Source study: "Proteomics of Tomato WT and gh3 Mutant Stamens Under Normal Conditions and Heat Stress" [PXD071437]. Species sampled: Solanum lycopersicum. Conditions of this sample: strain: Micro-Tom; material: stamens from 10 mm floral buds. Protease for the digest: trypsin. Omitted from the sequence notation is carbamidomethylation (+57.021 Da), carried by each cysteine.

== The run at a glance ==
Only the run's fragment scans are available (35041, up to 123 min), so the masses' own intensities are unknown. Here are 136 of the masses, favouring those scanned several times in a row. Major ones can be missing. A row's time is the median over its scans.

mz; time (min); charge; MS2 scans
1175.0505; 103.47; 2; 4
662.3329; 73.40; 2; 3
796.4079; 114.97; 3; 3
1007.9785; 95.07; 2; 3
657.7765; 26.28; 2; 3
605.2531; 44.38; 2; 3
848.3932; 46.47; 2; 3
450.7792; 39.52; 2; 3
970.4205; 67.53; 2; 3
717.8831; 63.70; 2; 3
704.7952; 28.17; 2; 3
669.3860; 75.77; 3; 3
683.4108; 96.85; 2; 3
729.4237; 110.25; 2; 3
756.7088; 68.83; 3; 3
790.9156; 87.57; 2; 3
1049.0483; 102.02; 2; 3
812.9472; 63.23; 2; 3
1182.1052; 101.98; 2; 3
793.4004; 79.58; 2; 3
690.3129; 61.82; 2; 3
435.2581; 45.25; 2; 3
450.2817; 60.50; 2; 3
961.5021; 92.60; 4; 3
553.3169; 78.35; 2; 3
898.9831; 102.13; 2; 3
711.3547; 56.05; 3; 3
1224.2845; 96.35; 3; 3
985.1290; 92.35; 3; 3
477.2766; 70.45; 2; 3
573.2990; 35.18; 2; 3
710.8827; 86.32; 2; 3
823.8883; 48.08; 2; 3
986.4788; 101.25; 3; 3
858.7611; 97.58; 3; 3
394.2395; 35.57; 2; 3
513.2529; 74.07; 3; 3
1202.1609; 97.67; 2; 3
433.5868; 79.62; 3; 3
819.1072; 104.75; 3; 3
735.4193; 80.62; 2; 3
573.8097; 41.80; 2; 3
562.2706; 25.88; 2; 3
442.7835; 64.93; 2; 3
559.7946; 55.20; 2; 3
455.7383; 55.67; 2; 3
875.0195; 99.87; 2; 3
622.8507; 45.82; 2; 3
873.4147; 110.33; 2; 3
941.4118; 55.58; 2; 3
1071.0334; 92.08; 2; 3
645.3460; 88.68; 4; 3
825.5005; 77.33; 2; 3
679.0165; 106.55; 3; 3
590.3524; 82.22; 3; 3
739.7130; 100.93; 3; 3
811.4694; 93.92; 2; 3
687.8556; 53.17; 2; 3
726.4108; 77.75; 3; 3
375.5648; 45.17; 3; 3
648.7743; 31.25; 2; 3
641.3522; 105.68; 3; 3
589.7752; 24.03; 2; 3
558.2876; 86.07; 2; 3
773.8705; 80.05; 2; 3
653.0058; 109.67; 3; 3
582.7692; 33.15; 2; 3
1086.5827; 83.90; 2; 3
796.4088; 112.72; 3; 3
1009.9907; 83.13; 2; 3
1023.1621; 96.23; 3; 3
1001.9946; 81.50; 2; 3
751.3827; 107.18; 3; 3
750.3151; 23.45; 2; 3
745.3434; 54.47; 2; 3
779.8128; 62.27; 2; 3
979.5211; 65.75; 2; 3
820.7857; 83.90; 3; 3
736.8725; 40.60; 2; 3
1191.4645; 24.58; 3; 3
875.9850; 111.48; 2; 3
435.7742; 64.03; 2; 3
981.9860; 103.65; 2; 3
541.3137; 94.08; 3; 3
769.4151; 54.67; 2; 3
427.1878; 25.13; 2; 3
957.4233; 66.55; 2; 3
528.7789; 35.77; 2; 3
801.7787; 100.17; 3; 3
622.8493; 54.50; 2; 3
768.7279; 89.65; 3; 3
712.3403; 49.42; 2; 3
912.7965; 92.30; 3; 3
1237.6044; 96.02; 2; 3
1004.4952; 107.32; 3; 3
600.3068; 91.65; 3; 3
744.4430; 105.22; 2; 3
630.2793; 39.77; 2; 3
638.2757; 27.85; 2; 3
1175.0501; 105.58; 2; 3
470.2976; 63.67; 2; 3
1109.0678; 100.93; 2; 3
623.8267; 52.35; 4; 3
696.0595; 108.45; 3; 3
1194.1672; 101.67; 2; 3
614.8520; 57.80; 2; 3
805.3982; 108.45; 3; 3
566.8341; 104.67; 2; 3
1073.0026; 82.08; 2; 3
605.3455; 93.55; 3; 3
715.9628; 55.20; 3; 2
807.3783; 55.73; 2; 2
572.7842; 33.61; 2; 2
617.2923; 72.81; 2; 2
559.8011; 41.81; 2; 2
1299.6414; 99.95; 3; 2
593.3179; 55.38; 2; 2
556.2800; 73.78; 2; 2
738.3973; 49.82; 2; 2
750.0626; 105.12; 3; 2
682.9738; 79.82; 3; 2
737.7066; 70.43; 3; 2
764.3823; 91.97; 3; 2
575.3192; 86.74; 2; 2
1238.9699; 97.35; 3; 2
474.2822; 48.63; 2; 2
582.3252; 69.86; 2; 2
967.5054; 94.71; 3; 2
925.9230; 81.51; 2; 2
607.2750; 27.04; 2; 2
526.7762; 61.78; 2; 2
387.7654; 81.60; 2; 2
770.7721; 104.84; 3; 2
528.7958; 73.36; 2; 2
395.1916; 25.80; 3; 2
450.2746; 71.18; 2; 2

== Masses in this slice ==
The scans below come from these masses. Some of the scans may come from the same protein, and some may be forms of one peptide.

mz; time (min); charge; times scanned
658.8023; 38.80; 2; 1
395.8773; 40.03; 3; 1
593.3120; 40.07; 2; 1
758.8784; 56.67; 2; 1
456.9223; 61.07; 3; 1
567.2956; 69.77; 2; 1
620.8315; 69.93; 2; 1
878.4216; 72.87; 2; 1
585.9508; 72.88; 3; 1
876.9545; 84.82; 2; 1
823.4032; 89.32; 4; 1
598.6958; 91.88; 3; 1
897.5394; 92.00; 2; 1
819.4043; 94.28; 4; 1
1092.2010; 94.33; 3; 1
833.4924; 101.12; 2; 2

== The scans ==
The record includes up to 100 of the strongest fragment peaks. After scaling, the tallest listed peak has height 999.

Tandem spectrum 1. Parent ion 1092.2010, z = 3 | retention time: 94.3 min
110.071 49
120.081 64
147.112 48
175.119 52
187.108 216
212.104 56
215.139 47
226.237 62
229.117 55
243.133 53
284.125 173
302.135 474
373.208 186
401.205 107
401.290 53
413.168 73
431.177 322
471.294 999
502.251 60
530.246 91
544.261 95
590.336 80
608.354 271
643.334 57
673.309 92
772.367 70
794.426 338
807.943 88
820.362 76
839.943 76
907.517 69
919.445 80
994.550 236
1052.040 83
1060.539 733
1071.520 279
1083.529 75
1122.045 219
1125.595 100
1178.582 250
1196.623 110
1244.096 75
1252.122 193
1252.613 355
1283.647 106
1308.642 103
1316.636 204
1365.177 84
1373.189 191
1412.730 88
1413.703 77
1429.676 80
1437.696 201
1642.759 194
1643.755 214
Leading candidate: VSDVELEFLTGSNKIDDESAMSLWHPNLK
Probability correct: 99%
Next best: n/a
Source protein: Fructokinase-2 (FRK2, Q42896)
Fragment assignments: 147.112 is y1; 471.294 is y4; 608.354 is y5; 794.426 is y6; 907.517 is y7; 994.550 is y8; 1125.595 is y9; 1196.623 is y10; 1283.647 is y11; 1642.759 is y14; 1071.520 is y19²⁺; 1122.045 is y20²⁺; 1178.582 is y21²⁺; 1252.122 is y22²⁺; 1316.636 is y23²⁺; 1373.189 is y24²⁺; 1437.696 is y25²⁺; 187.108 is b2; 302.135 is b3; 401.205 is b4; 530.246 is b5; 643.334 is b6; 772.367 is b7; 919.445 is b8; 284.125 is b3-H2O; 373.208 is a4; 502.251 is a5; 212.104 is int PN; 215.139 is int LT; 229.117 is int VE; 243.133 is int EL; 431.177 is int SDVE; 110.071 is Imm-H; 120.081 is Imm-F; 1252.613 is y22²⁺+i; 1643.755 is y14+i

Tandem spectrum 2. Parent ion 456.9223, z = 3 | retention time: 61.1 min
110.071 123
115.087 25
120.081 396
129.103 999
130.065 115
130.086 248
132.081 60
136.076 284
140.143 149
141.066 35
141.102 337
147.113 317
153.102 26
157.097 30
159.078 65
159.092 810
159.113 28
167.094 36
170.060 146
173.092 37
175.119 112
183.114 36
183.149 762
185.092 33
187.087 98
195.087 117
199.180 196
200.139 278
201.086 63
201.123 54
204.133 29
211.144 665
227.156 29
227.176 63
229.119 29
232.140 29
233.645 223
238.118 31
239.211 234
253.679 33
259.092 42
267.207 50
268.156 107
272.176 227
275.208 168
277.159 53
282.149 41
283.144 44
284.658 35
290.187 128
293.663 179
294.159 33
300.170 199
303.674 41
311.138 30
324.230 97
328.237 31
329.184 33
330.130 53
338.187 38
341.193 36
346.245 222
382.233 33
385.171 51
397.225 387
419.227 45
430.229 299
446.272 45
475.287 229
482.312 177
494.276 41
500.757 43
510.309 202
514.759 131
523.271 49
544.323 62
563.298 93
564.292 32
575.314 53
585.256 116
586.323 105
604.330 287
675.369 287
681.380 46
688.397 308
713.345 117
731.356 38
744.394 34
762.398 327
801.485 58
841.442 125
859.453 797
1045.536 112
Leading candidate: LPLWPSAEEAKK
Probability correct: 99%
Next best: n/a
Source protein: Fructokinase-2 (FRK2, Q42896)
Fragment assignments: 147.113 is y1; 275.208 is y2; 346.245 is y3; 475.287 is y4; 604.330 is y5; 675.369 is y6; 338.187 is y6²⁺; 762.398 is y7; 859.453 is y8; 430.229 is y8²⁺; 1045.536 is y9; 523.271 is y9²⁺; 419.227 is y11³⁺; 211.144 is b2; 324.230 is b3; 510.309 is b4; 129.103 is y1-H2O; 130.086 is y1-NH3; 328.237 is y3-H2O; 586.323 is y5-H2O; 293.663 is y5-H2O²⁺; 329.184 is y6-H2O²⁺; 744.394 is y7-H2O; 841.442 is y8-H2O; 514.759 is y9-NH3²⁺; 183.149 is a2; 482.312 is a4; 141.066 is int SA-H2O; 157.097 is int PS-CO; 159.078 is int SA; 173.092 is int AE-CO; 185.092 is int PS; 200.139 is int AK; 201.086 is int AE; 259.092 is int EE; 272.176 is int LW-CO; 300.170 is int LW; 330.130 is int AEE; 385.171 is int PSAE; 397.225 is int PLW; 494.276 is int PLWP; 585.256 is int PSAEEA; 159.092 is Imm-W
Probably co-isolated: ILLESAIR, charge 2, m/z 457.79; its peaks: 175.119 is y1; 227.176 is b2; 446.272 is y4; 575.314 is y5; 688.397 is y6; 801.485 is y7

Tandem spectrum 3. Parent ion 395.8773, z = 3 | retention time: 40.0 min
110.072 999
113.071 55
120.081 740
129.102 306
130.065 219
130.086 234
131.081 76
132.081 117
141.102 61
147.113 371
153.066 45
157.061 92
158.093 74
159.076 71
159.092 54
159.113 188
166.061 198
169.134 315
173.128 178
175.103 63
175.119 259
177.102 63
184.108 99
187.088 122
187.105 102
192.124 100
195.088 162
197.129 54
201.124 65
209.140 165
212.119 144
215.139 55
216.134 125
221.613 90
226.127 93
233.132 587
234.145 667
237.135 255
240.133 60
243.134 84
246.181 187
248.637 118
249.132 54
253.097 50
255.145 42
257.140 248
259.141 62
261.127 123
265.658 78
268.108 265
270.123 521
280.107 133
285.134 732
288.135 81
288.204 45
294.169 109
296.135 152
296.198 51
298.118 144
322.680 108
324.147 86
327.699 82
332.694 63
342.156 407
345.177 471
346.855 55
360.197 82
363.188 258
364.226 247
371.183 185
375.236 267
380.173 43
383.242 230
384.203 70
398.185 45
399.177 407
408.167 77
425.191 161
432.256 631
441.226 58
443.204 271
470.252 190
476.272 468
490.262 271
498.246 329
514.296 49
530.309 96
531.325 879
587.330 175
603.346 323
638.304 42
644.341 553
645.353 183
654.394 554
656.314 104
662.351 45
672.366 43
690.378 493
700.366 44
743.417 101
Leading candidate: FHGTVGGFHVK
Probability correct: 99%
Next best: n/a
Source protein: Fructokinase-2 (FRK2, Q42896)
Fragment assignments: 147.113 is y1; 246.181 is y2; 383.242 is y3; 192.124 is y3²⁺; 530.309 is y4; 265.658 is y4²⁺; 587.330 is y5; 294.169 is y5²⁺; 322.680 is y6²⁺; 743.417 is y7; 346.855 is y10³⁺; 285.134 is b2; 342.156 is b3; 443.204 is b4; 656.314 is b7; 129.102 is y1-H2O; 130.086 is y1-NH3; 324.147 is b3-H2O; 425.191 is b4-H2O; 638.304 is b7-H2O; 257.140 is a2; 296.135 is int HGT; 384.203 is int FHV; 399.177 is int GGFH; 441.226 is int GFHV; 110.072 is Imm-H; 120.081 is Imm-F

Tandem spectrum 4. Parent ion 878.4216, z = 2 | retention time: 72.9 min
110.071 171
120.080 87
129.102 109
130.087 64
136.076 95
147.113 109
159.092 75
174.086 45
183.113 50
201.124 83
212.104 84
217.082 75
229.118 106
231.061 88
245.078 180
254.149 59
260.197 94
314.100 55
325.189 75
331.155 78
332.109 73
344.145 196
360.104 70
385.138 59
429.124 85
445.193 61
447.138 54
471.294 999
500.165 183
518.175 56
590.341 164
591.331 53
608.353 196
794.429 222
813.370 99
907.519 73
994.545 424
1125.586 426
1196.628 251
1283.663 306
Relative to scan 1, this peptide measures about 1518.75 Da lighter. Shared peaks include that scan's y4, y5, y6, y7, y8, y9, y10 and y11.
Leading candidate: IDDESAMSLWHPNLK
Probability correct: 99%
Next best: n/a
Source protein: Fructokinase-2 (FRK2, Q42896)
Fragment assignments: 147.113 is y1; 260.197 is y2; 471.294 is y4; 608.353 is y5; 794.429 is y6; 907.519 is y7; 994.545 is y8; 1125.586 is y9; 1196.628 is y10; 1283.663 is y11; 229.118 is b2; 344.145 is b3; 129.102 is y1-H2O; 130.087 is y1-NH3; 591.331 is y5-NH3; 813.370 is y14-NH3²⁺; 201.124 is a2; 212.104 is int PN; 217.082 is int ES; 231.061 is int DD; 245.078 is int DE; 314.100 is int DES-H2O; 325.189 is int PNL; 332.109 is int DES; 360.104 is int DDE; 447.138 is int DDES; 110.071 is Imm-H; 159.092 is Imm-W

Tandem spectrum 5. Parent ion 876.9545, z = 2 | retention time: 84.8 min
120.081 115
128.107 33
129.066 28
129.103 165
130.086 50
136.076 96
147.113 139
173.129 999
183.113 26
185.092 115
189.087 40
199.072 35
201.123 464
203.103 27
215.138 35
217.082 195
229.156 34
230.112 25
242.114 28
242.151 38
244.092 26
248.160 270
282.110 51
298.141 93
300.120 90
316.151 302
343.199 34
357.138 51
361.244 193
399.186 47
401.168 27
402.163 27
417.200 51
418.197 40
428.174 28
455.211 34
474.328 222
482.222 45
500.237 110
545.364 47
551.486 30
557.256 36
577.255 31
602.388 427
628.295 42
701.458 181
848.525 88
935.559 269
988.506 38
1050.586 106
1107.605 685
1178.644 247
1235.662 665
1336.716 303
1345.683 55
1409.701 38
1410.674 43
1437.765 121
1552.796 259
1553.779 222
Leading candidate: TVDTTGAGDSFVGALLTK
Probability correct: 99%
Next best: n/a
Source protein: Fructokinase-2 (FRK2, Q42896)
Fragment assignments: 147.113 is y1; 248.160 is y2; 361.244 is y3; 474.328 is y4; 545.364 is y5; 602.388 is y6; 701.458 is y7; 848.525 is y8; 935.559 is y9; 1050.586 is y10; 1107.605 is y11; 1178.644 is y12; 1235.662 is y13; 1336.716 is y14; 1437.765 is y15; 1552.796 is y16; 201.123 is b2; 316.151 is b3; 417.200 is b4; 129.103 is y1-H2O; 130.086 is y1-NH3; 183.113 is b2-H2O; 298.141 is b3-H2O; 399.186 is b4-H2O; 500.237 is b5-H2O; 557.256 is b6-H2O; 628.295 is b7-H2O; 173.129 is a2; 129.066 is int GA; 185.092 is int TT-H2O; 189.087 is int DT-CO; 199.072 is int DT-H2O; 203.103 is int TT; 215.138 is int LT; 217.082 is int DT; 230.112 is int TGA; 242.151 is int GAL; 244.092 is int AGD; 120.081 is Imm-F

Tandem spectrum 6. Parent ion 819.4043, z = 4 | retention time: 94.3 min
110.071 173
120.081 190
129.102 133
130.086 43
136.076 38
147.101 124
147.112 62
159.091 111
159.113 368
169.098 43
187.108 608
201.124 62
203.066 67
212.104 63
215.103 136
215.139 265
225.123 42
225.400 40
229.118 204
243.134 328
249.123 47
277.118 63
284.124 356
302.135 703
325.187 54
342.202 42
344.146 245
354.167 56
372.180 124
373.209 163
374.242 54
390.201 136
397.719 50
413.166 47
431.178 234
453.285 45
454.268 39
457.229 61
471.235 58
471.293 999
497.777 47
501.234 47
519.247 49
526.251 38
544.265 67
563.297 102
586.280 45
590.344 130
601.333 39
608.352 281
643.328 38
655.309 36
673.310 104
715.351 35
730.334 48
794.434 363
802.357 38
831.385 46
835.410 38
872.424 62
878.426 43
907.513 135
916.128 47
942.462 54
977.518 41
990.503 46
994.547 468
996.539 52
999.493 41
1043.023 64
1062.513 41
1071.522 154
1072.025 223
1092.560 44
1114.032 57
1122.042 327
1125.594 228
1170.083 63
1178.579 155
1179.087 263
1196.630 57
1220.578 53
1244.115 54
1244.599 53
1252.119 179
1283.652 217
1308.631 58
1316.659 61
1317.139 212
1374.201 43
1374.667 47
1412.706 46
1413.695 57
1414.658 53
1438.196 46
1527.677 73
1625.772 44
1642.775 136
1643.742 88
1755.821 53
Same neutral mass as scan 1, in a different charge state and at about the same time. Recurring here: that scan's y10, y11, y14, y19²⁺, y20²⁺, y21²⁺, y22²⁺ and y23²⁺.
Leading candidate: VSDVELEFLTGSNKIDDESAMSLWHPNLK
Probability correct: 98%
Next best: n/a
Source protein: Fructokinase-2 (FRK2, Q42896)
Fragment assignments: 147.112 is y1; 374.242 is y3; 471.293 is y4; 608.352 is y5; 794.434 is y6; 397.719 is y6²⁺; 907.513 is y7; 454.268 is y7²⁺; 994.547 is y8; 497.777 is y8²⁺; 1125.594 is y9; 563.297 is y9²⁺; 1196.630 is y10; 1283.652 is y11; 1412.706 is y12; 1642.775 is y14; 1755.821 is y15; 878.426 is y15²⁺; 942.462 is y16²⁺; 999.493 is y17²⁺; 1043.023 is y18²⁺; 1071.522 is y19²⁺; 1122.042 is y20²⁺; 1178.579 is y21²⁺; 1252.119 is y22²⁺; 1316.659 is y23²⁺; 187.108 is b2; 302.135 is b3; 643.328 is b6; 129.102 is y1-H2O; 130.086 is y1-NH3; 453.285 is y4-H2O; 977.518 is y8-NH3; 990.503 is y17-H2O²⁺; 1062.513 is y19-H2O²⁺; 1170.083 is y21-NH3²⁺; 169.098 is b2-H2O; 284.124 is b3-H2O; 1374.667 is b13-NH3; 159.113 is a2; 201.124 is int SL; 203.066 is int SD; 212.104 is int PN; 215.103 is int DV; 215.139 is int LT; 225.123 is int EL-H2O; 229.118 is int VE; 243.134 is int EL; 249.123 is int EF-CO; 277.118 is int EF; 325.187 is int PNL; 342.202 is int VEL; 344.146 is int DVE; 390.201 is int LEF; 431.178 is int SDVE; 457.229 is int DVEL; 519.247 is int ELEF; 110.071 is Imm-H; 120.081 is Imm-F; 159.091 is Imm-W; 1072.025 is y19²⁺+i; 1179.087 is y21²⁺+i

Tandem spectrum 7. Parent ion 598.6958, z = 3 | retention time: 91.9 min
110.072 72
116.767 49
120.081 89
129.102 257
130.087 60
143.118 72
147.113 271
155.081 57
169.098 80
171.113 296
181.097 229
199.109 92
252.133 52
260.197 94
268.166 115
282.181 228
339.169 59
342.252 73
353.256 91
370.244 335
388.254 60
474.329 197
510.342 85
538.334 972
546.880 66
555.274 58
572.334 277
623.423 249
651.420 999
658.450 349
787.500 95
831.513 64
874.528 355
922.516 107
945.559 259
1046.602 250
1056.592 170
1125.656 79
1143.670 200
Leading candidate: KGAIPALPTASEALTLLK
Probability correct: 99%
Next best: n/a
Source protein: Fructokinase-2 (FRK2, Q42896)
Fragment assignments: 147.113 is y1; 260.197 is y2; 474.329 is y4; 658.450 is y6; 787.500 is y7; 874.528 is y8; 945.559 is y9; 1046.602 is y10; 1143.670 is y11; 572.334 is y11²⁺; 370.244 is b4; 538.334 is b6; 651.420 is b7; 129.102 is y1-H2O; 130.087 is y1-NH3; 1125.656 is y11-H2O; 169.098 is b2-NH3; 120.081 is b3-H2O²⁺; 831.513 is b9-H2O; 342.252 is a4; 510.342 is a6; 623.423 is a7; 171.113 is int PT-CO; 181.097 is int PT-H2O; 199.109 is int PT; 282.181 is int AIP

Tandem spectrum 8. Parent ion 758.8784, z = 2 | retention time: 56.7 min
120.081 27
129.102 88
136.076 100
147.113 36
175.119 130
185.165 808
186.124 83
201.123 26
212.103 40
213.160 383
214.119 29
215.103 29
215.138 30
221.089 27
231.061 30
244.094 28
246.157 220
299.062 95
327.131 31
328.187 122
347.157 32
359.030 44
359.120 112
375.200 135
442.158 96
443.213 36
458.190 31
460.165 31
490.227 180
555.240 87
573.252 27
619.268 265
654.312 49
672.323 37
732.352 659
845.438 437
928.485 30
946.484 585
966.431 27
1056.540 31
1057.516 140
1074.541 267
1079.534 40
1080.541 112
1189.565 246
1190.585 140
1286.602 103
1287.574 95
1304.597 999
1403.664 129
Leading candidate: IVDDQTILEDEAR
Probability correct: 99%
Next best: n/a
Source protein: Fructokinase-2 (FRK2, Q42896)
Fragment assignments: 175.119 is y1; 246.157 is y2; 375.200 is y3; 490.227 is y4; 619.268 is y5; 732.352 is y6; 845.438 is y7; 946.484 is y8; 1074.541 is y9; 1189.565 is y10; 1304.597 is y11; 1403.664 is y12; 213.160 is b2; 328.187 is b3; 443.213 is b4; 672.323 is b6; 1056.540 is y9-H2O; 1057.516 is y9-NH3; 1287.574 is y11-NH3; 654.312 is b6-H2O; 185.165 is a2; 215.103 is int VD; 215.138 is int TI; 231.061 is int DD; 244.094 is int DQ; 359.120 is int DDQ; 458.190 is int VDDQ; 460.165 is int DDQT

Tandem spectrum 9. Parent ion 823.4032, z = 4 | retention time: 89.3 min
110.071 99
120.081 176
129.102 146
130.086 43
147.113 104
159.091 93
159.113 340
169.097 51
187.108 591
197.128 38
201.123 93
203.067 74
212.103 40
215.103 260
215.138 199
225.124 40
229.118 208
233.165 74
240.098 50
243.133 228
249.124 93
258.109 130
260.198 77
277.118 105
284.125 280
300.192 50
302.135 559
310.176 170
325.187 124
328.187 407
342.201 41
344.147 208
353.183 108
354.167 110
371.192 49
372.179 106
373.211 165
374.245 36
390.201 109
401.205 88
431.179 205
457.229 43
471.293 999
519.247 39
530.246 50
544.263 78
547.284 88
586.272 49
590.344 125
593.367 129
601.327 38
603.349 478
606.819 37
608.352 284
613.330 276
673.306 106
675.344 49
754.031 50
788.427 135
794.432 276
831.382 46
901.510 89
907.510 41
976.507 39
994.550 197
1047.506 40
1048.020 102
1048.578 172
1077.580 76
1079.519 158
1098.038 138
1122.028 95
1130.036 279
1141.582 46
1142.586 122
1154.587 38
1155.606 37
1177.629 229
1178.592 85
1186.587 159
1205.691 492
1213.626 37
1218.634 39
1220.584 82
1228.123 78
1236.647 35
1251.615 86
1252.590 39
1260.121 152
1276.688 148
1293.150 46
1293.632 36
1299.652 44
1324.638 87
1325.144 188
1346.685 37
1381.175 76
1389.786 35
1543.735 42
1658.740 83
Relative to scan 6, the neutral mass is about 16.00 Da heavier. Shared peaks include that scan's b3, y1, y3, y4, y5, y6, y7 and y8. Moved by the same mass, divided by the ion's charge: scan 6's y9 to 1141.582, y11 to 1299.652, y14 to 1658.740, y19²⁺ to 1079.519, y20²⁺ to 1130.036.
Leading candidate: VSDVELEFLTGSNKIDDESAM[Oxidation]SLWHPNLK
Probability correct: 99%
Next best: n/a
Source protein: Fructokinase-2 (FRK2, Q42896)
Fragment assignments: 147.113 is y1; 260.198 is y2; 374.245 is y3; 471.293 is y4; 608.352 is y5; 794.432 is y6; 907.510 is y7; 994.550 is y8; 1141.582 is y9; 606.819 is y10²⁺; 1299.652 is y11; 1543.735 is y13; 1658.740 is y14; 1079.519 is y19²⁺; 1130.036 is y20²⁺; 1186.587 is y21²⁺; 1260.121 is y22²⁺; 1324.638 is y23²⁺; 1381.175 is y24²⁺; 187.108 is b2; 302.135 is b3; 401.205 is b4; 530.246 is b5; 129.102 is y1-H2O; 130.086 is y1-NH3; 1077.580 is y9-CH4SO; 1098.038 is y20-CH4SO²⁺; 1154.587 is y21-CH4SO²⁺; 1228.123 is y22-CH4SO²⁺; 1251.615 is y22-NH3²⁺; 169.097 is b2-H2O; 284.125 is b3-H2O; 159.113 is a2; 373.211 is a4; 197.128 is int LT-H2O; 201.123 is int SL; 203.067 is int SD; 212.103 is int PN; 215.103 is int DV; 215.138 is int LT; 225.124 is int EL-H2O; 229.118 is int VE; 243.133 is int EL; 249.124 is int EF-CO; 277.118 is int EF; 325.187 is int PNL; 342.201 is int VEL; 344.147 is int DVE; 354.167 is int ELE-H2O; 372.179 is int ELE; 390.201 is int LEF; 431.179 is int SDVE; 457.229 is int DVEL; 519.247 is int ELEF; 110.071 is Imm-H; 120.081 is Imm-F; 159.091 is Imm-W; 1325.144 is y23²⁺+i

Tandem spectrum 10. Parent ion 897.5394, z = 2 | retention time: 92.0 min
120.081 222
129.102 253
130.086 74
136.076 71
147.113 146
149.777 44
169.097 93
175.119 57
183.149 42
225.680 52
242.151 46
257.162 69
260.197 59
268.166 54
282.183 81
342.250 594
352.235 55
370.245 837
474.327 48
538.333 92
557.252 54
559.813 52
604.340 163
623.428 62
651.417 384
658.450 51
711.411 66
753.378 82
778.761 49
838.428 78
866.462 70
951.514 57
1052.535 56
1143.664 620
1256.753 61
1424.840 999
The same neutral mass as scan 7, in a different charge state and at about the same time. Shared peaks include that scan's b4, b6, b7, y1, y2, y4, y6 and y11.
Leading candidate: KGAIPALPTASEALTLLK
Probability correct: 99%
Next best: n/a
Source protein: Fructokinase-2 (FRK2, Q42896)
Fragment assignments: 147.113 is y1; 260.197 is y2; 474.327 is y4; 658.450 is y6; 1143.664 is y11; 1256.753 is y12; 1424.840 is y14; 257.162 is b3; 370.245 is b4; 538.333 is b6; 651.417 is b7; 604.340 is b13²⁺; 711.411 is b15²⁺; 129.102 is y1-H2O; 130.086 is y1-NH3; 169.097 is b2-NH3; 352.235 is b4-H2O; 559.813 is b12-H2O²⁺; 342.250 is a4; 623.428 is a7; 242.151 is int GAI; 282.183 is int AIP

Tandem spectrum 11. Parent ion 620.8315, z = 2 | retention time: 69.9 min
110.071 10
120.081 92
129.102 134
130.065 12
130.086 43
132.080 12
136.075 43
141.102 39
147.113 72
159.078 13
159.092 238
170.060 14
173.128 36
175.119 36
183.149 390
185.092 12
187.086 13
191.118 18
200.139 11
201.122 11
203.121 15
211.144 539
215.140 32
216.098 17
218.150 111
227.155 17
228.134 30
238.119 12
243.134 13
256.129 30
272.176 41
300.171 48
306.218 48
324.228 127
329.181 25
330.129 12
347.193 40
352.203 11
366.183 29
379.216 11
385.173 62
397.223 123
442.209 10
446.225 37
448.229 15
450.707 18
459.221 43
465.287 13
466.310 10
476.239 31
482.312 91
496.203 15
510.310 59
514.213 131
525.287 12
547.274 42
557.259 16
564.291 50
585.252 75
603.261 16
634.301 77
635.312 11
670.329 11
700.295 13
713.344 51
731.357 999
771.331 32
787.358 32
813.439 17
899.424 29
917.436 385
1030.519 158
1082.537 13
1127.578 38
Against scan 2, this peptide measures about 128.10 Da lighter. Shared peaks include scan 2's b2, b3, b4 and y1. Shifted by that mass: scan 2's y3 to 218.150 (y2 here), y4 to 347.193 (y3 here), y5 to 476.239 (y4 here), y6 to 547.274 (y5 here), y7 to 634.301 (y6 here).
Leading candidate: LPLWPSAEEAK
Probability correct: 99%
Next best: n/a
Source protein: Fructokinase-2 (FRK2, Q42896)
Fragment assignments: 147.113 is y1; 218.150 is y2; 347.193 is y3; 476.239 is y4; 547.274 is y5; 634.301 is y6; 731.357 is y7; 366.183 is y7²⁺; 917.436 is y8; 459.221 is y8²⁺; 1030.519 is y9; 1127.578 is y10; 564.291 is y10²⁺; 211.144 is b2; 324.228 is b3; 510.310 is b4; 129.102 is y1-H2O; 130.086 is y1-NH3; 200.139 is y2-H2O; 201.122 is y2-NH3; 329.181 is y3-H2O; 713.344 is y7-H2O; 899.424 is y8-H2O; 450.707 is y8-NH3²⁺; 306.218 is b3-H2O; 183.149 is a2; 482.312 is a4; 159.078 is int SA; 185.092 is int PS; 238.119 is int PSA-H2O; 256.129 is int PSA; 272.176 is int LW-CO; 300.171 is int LW; 330.129 is int AEE; 385.173 is int PSAE; 397.223 is int PLW; 442.209 is int WPSA; 514.213 is int PSAEE; 585.252 is int PSAEEA; 159.092 is Imm-W

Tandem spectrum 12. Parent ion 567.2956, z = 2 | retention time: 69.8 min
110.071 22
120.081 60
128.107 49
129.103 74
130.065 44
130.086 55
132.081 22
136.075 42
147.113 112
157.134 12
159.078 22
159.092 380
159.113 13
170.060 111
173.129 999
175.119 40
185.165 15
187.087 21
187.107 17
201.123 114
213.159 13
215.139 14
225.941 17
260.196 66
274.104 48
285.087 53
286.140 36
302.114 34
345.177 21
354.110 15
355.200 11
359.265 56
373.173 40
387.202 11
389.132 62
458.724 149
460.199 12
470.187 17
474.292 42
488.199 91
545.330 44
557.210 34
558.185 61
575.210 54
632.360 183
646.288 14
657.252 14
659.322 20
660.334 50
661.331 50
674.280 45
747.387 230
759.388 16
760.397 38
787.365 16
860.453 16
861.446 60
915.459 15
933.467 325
Leading candidate: SIWDSADVIK
Probability correct: 99%
Next best: n/a
Source protein: Fructokinase-2 (FRK2, Q42896)
Fragment assignments: 147.113 is y1; 260.196 is y2; 359.265 is y3; 474.292 is y4; 545.330 is y5; 632.360 is y6; 747.387 is y7; 933.467 is y8; 201.123 is b2; 387.202 is b3; 129.103 is y1-H2O; 130.086 is y1-NH3; 915.459 is y8-H2O; 458.724 is y8-NH3²⁺; 173.129 is a2; 159.078 is int SA; 185.165 is int VI-CO; 213.159 is int VI; 274.104 is int DSA; 286.140 is int ADV; 302.114 is int WD; 373.173 is int SADV; 389.132 is int DSAD; 159.092 is Imm-W

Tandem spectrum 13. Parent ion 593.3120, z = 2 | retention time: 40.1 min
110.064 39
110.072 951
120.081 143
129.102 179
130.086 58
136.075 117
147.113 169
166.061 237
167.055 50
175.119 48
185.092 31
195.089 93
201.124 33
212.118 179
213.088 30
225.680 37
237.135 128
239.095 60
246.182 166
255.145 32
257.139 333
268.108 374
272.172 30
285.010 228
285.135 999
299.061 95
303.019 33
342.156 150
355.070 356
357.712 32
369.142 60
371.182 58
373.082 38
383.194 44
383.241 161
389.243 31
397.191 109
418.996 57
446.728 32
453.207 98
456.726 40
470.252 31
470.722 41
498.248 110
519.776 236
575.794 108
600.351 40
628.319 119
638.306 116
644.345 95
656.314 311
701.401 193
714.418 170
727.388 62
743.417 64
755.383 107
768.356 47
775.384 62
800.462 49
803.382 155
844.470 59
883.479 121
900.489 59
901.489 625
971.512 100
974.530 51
The same neutral mass as scan 3, at another charge and at about the same time. Shared peaks include that scan's b2, b3, b7, y1, y2, y3 and y7.
Leading candidate: FHGTVGGFHVK
Probability correct: 99%
Next best: n/a
Source protein: Fructokinase-2 (FRK2, Q42896)
Fragment assignments: 147.113 is y1; 246.182 is y2; 383.241 is y3; 644.345 is y6; 743.417 is y7; 844.470 is y8; 901.489 is y9; 519.776 is y10²⁺; 285.135 is b2; 342.156 is b3; 656.314 is b7; 803.382 is b8; 470.722 is b9²⁺; 129.102 is y1-H2O; 130.086 is y1-NH3; 883.479 is y9-H2O; 638.306 is b7-H2O; 257.139 is a2; 628.319 is a7; 775.384 is a8; 195.089 is int HG; 201.124 is int TV; 237.135 is int HV; 110.072 is Imm-H; 120.081 is Imm-F

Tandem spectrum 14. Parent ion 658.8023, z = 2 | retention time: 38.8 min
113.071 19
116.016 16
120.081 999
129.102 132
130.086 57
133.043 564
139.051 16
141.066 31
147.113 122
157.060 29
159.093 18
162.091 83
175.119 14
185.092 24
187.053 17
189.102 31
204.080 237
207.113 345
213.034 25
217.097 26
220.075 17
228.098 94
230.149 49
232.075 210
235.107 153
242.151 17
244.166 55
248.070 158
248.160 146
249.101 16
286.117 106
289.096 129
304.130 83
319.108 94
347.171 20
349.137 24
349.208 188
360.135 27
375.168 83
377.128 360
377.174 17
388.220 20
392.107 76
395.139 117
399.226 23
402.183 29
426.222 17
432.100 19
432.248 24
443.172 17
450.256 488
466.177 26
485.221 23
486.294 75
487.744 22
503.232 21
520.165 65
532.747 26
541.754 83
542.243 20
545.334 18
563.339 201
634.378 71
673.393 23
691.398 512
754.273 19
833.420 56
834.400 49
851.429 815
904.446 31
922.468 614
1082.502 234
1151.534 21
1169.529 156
Leading candidate: FSCACGAITTTK
Probability correct: 99%
Next best: n/a
Source protein: Fructokinase-2 (FRK2, Q42896)
Fragment assignments: 147.113 is y1; 248.160 is y2; 349.208 is y3; 450.256 is y4; 563.339 is y5; 634.378 is y6; 691.398 is y7; 851.429 is y8; 426.222 is y8²⁺; 922.468 is y9; 1082.502 is y10; 541.754 is y10²⁺; 1169.529 is y11; 235.107 is b2; 395.139 is b3; 466.177 is b4; 754.273 is b7; 129.102 is y1-H2O; 130.086 is y1-NH3; 230.149 is y2-H2O; 432.248 is y4-H2O; 545.334 is y5-H2O; 673.393 is y7-H2O; 833.420 is y8-H2O; 834.400 is y8-NH3; 904.446 is y9-H2O; 532.747 is y10-H2O²⁺; 1151.534 is y11-H2O; 217.097 is b2-H2O; 377.128 is b3-H2O; 207.113 is a2; 204.080 is int CA-CO; 220.075 is int SC-CO; 232.075 is int CA; 242.151 is int GAI; 248.070 is int SC; 289.096 is int ACG; 319.108 is int SCA; 360.135 is int ACGA; 392.107 is int CAC; 402.183 is int CGAI; 120.081 is Imm-F; 133.043 is Imm-C(cam)

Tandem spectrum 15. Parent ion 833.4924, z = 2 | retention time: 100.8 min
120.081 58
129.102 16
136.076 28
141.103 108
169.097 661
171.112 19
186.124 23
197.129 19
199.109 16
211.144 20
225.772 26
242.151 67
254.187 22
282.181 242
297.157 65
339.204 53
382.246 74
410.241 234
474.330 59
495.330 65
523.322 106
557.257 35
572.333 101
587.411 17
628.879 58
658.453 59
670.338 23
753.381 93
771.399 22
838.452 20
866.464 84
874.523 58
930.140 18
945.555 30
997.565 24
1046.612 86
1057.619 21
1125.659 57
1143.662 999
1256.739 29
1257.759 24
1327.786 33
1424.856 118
Relative to scan 10, the neutral mass is about 128.09 Da lighter. The peaks in common include scan 10's y4, y6, y11, y12 and y14. Moved by the same mass: that scan's b4 to 242.151 (b3 here), b6 to 410.241 (b5 here), b7 to 523.322 (b6 here).
Leading candidate: GAIPALPTASEALTLLK
Probability correct: 99%
Next best: n/a
Source protein: Fructokinase-2 (FRK2, Q42896)
Fragment assignments: 474.330 is y4; 587.411 is y5; 658.453 is y6; 874.523 is y8; 945.555 is y9; 1046.612 is y10; 1143.662 is y11; 572.333 is y11²⁺; 1256.739 is y12; 628.879 is y12²⁺; 1327.786 is y13; 1424.856 is y14; 242.151 is b3; 339.204 is b4; 410.241 is b5; 523.322 is b6; 129.102 is y1-H2O; 1125.659 is y11-H2O; 382.246 is a5; 495.330 is a6; 141.103 is int PA-CO; 169.097 is int PA; 171.112 is int PT-CO; 199.109 is int PT; 211.144 is int IP; 282.181 is int AIP; 557.257 is int PTASEA

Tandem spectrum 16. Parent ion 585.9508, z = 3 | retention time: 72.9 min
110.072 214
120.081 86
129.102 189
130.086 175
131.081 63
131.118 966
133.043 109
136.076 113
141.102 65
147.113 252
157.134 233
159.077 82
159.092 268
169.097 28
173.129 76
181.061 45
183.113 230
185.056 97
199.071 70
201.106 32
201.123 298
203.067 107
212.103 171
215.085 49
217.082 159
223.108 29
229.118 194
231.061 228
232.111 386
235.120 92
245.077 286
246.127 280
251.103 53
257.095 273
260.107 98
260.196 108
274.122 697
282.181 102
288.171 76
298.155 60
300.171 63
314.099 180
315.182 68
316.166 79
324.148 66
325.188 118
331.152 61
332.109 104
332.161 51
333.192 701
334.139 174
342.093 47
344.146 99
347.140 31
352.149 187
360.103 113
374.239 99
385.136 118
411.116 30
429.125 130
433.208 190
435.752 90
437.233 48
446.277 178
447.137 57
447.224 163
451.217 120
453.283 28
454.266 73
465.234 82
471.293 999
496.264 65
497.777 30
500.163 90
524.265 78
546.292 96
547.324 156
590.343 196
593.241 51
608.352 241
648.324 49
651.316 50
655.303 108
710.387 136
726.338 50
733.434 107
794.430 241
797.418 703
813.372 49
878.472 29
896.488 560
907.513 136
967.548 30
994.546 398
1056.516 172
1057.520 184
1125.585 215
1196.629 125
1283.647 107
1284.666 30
Same neutral mass as scan 4, at another charge and at about the same time. Shared peaks include scan 4's y4, y5, y6, y7, y8, y9, y10 and y11.
Leading candidate: IDDESAMSLWHPNLK
Probability correct: 99%
Next best: n/a
Source protein: Fructokinase-2 (FRK2, Q42896)
Fragment assignments: 147.113 is y1; 260.196 is y2; 374.239 is y3; 471.293 is y4; 608.352 is y5; 794.430 is y6; 907.513 is y7; 454.266 is y7²⁺; 994.546 is y8; 497.777 is y8²⁺; 1125.585 is y9; 1196.629 is y10; 1283.647 is y11; 229.118 is b2; 344.146 is b3; 129.102 is y1-H2O; 130.086 is y1-NH3; 453.283 is y4-H2O; 813.372 is y14-NH3²⁺; 201.123 is a2; 314.099 is int DES-H2O; 325.188 is int PNL; 332.109 is int DES; 332.161 is int MSL; 342.093 is int DDE-H2O; 360.103 is int DDE; 437.233 is int LWH; 447.137 is int DDES; 524.265 is int SLWH; 110.072 is Imm-H; 159.092 is Imm-W

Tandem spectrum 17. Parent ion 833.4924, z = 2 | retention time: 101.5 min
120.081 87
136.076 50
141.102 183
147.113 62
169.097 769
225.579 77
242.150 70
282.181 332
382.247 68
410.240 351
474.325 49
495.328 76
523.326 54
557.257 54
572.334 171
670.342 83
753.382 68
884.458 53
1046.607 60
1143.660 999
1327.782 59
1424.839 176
Same precursor as scan 15. Shared peaks include that scan's b5, b6, y4, y10, y11, y11²⁺, y13 and y14.
Leading candidate: GAIPALPTASEALTLLK
Probability correct: 90%
Next best: n/a
Source protein: Fructokinase-2 (FRK2, Q42896)
Fragment assignments: 147.113 is y1; 474.325 is y4; 1046.607 is y10; 1143.660 is y11; 572.334 is y11²⁺; 1327.782 is y13; 1424.839 is y14; 242.150 is b3; 410.240 is b5; 523.326 is b6; 382.247 is a5; 495.328 is a6; 141.102 is int PA-CO; 169.097 is int PA; 282.181 is int AIP; 557.257 is int PTASEA

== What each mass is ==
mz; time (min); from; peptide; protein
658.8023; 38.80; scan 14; FSCACGAITTTK; FRK2
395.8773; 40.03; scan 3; FHGTVGGFHVK; FRK2
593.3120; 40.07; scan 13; FHGTVGGFHVK; FRK2
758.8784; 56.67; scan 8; IVDDQTILEDEAR; FRK2
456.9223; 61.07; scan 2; LPLWPSAEEAKK; FRK2
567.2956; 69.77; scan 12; SIWDSADVIK; FRK2
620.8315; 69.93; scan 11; LPLWPSAEEAK; FRK2
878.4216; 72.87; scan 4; IDDESAMSLWHPNLK; FRK2
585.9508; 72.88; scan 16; IDDESAMSLWHPNLK; FRK2
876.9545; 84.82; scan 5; TVDTTGAGDSFVGALLTK; FRK2
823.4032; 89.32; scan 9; VSDVELEFLTGSNKIDDESAM[Oxidation]SLWHPNLK; FRK2
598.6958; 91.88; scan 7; KGAIPALPTASEALTLLK; FRK2
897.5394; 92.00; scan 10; KGAIPALPTASEALTLLK; FRK2
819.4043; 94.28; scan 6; VSDVELEFLTGSNKIDDESAMSLWHPNLK; FRK2
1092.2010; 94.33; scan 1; VSDVELEFLTGSNKIDDESAMSLWHPNLK; FRK2
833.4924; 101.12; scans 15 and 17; GAIPALPTASEALTLLK; FRK2

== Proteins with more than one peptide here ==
- Scans 1, 2, 3, 4, 5, 6, 7, 8, 9, 10, 11, 12, 13, 14, 15, 16 and 17: 11 peptides of Fructokinase-2 (FRK2, Q42896). These scans cover residues 177-188, 192-230, 248-289 and 296-325 of its 328 residues.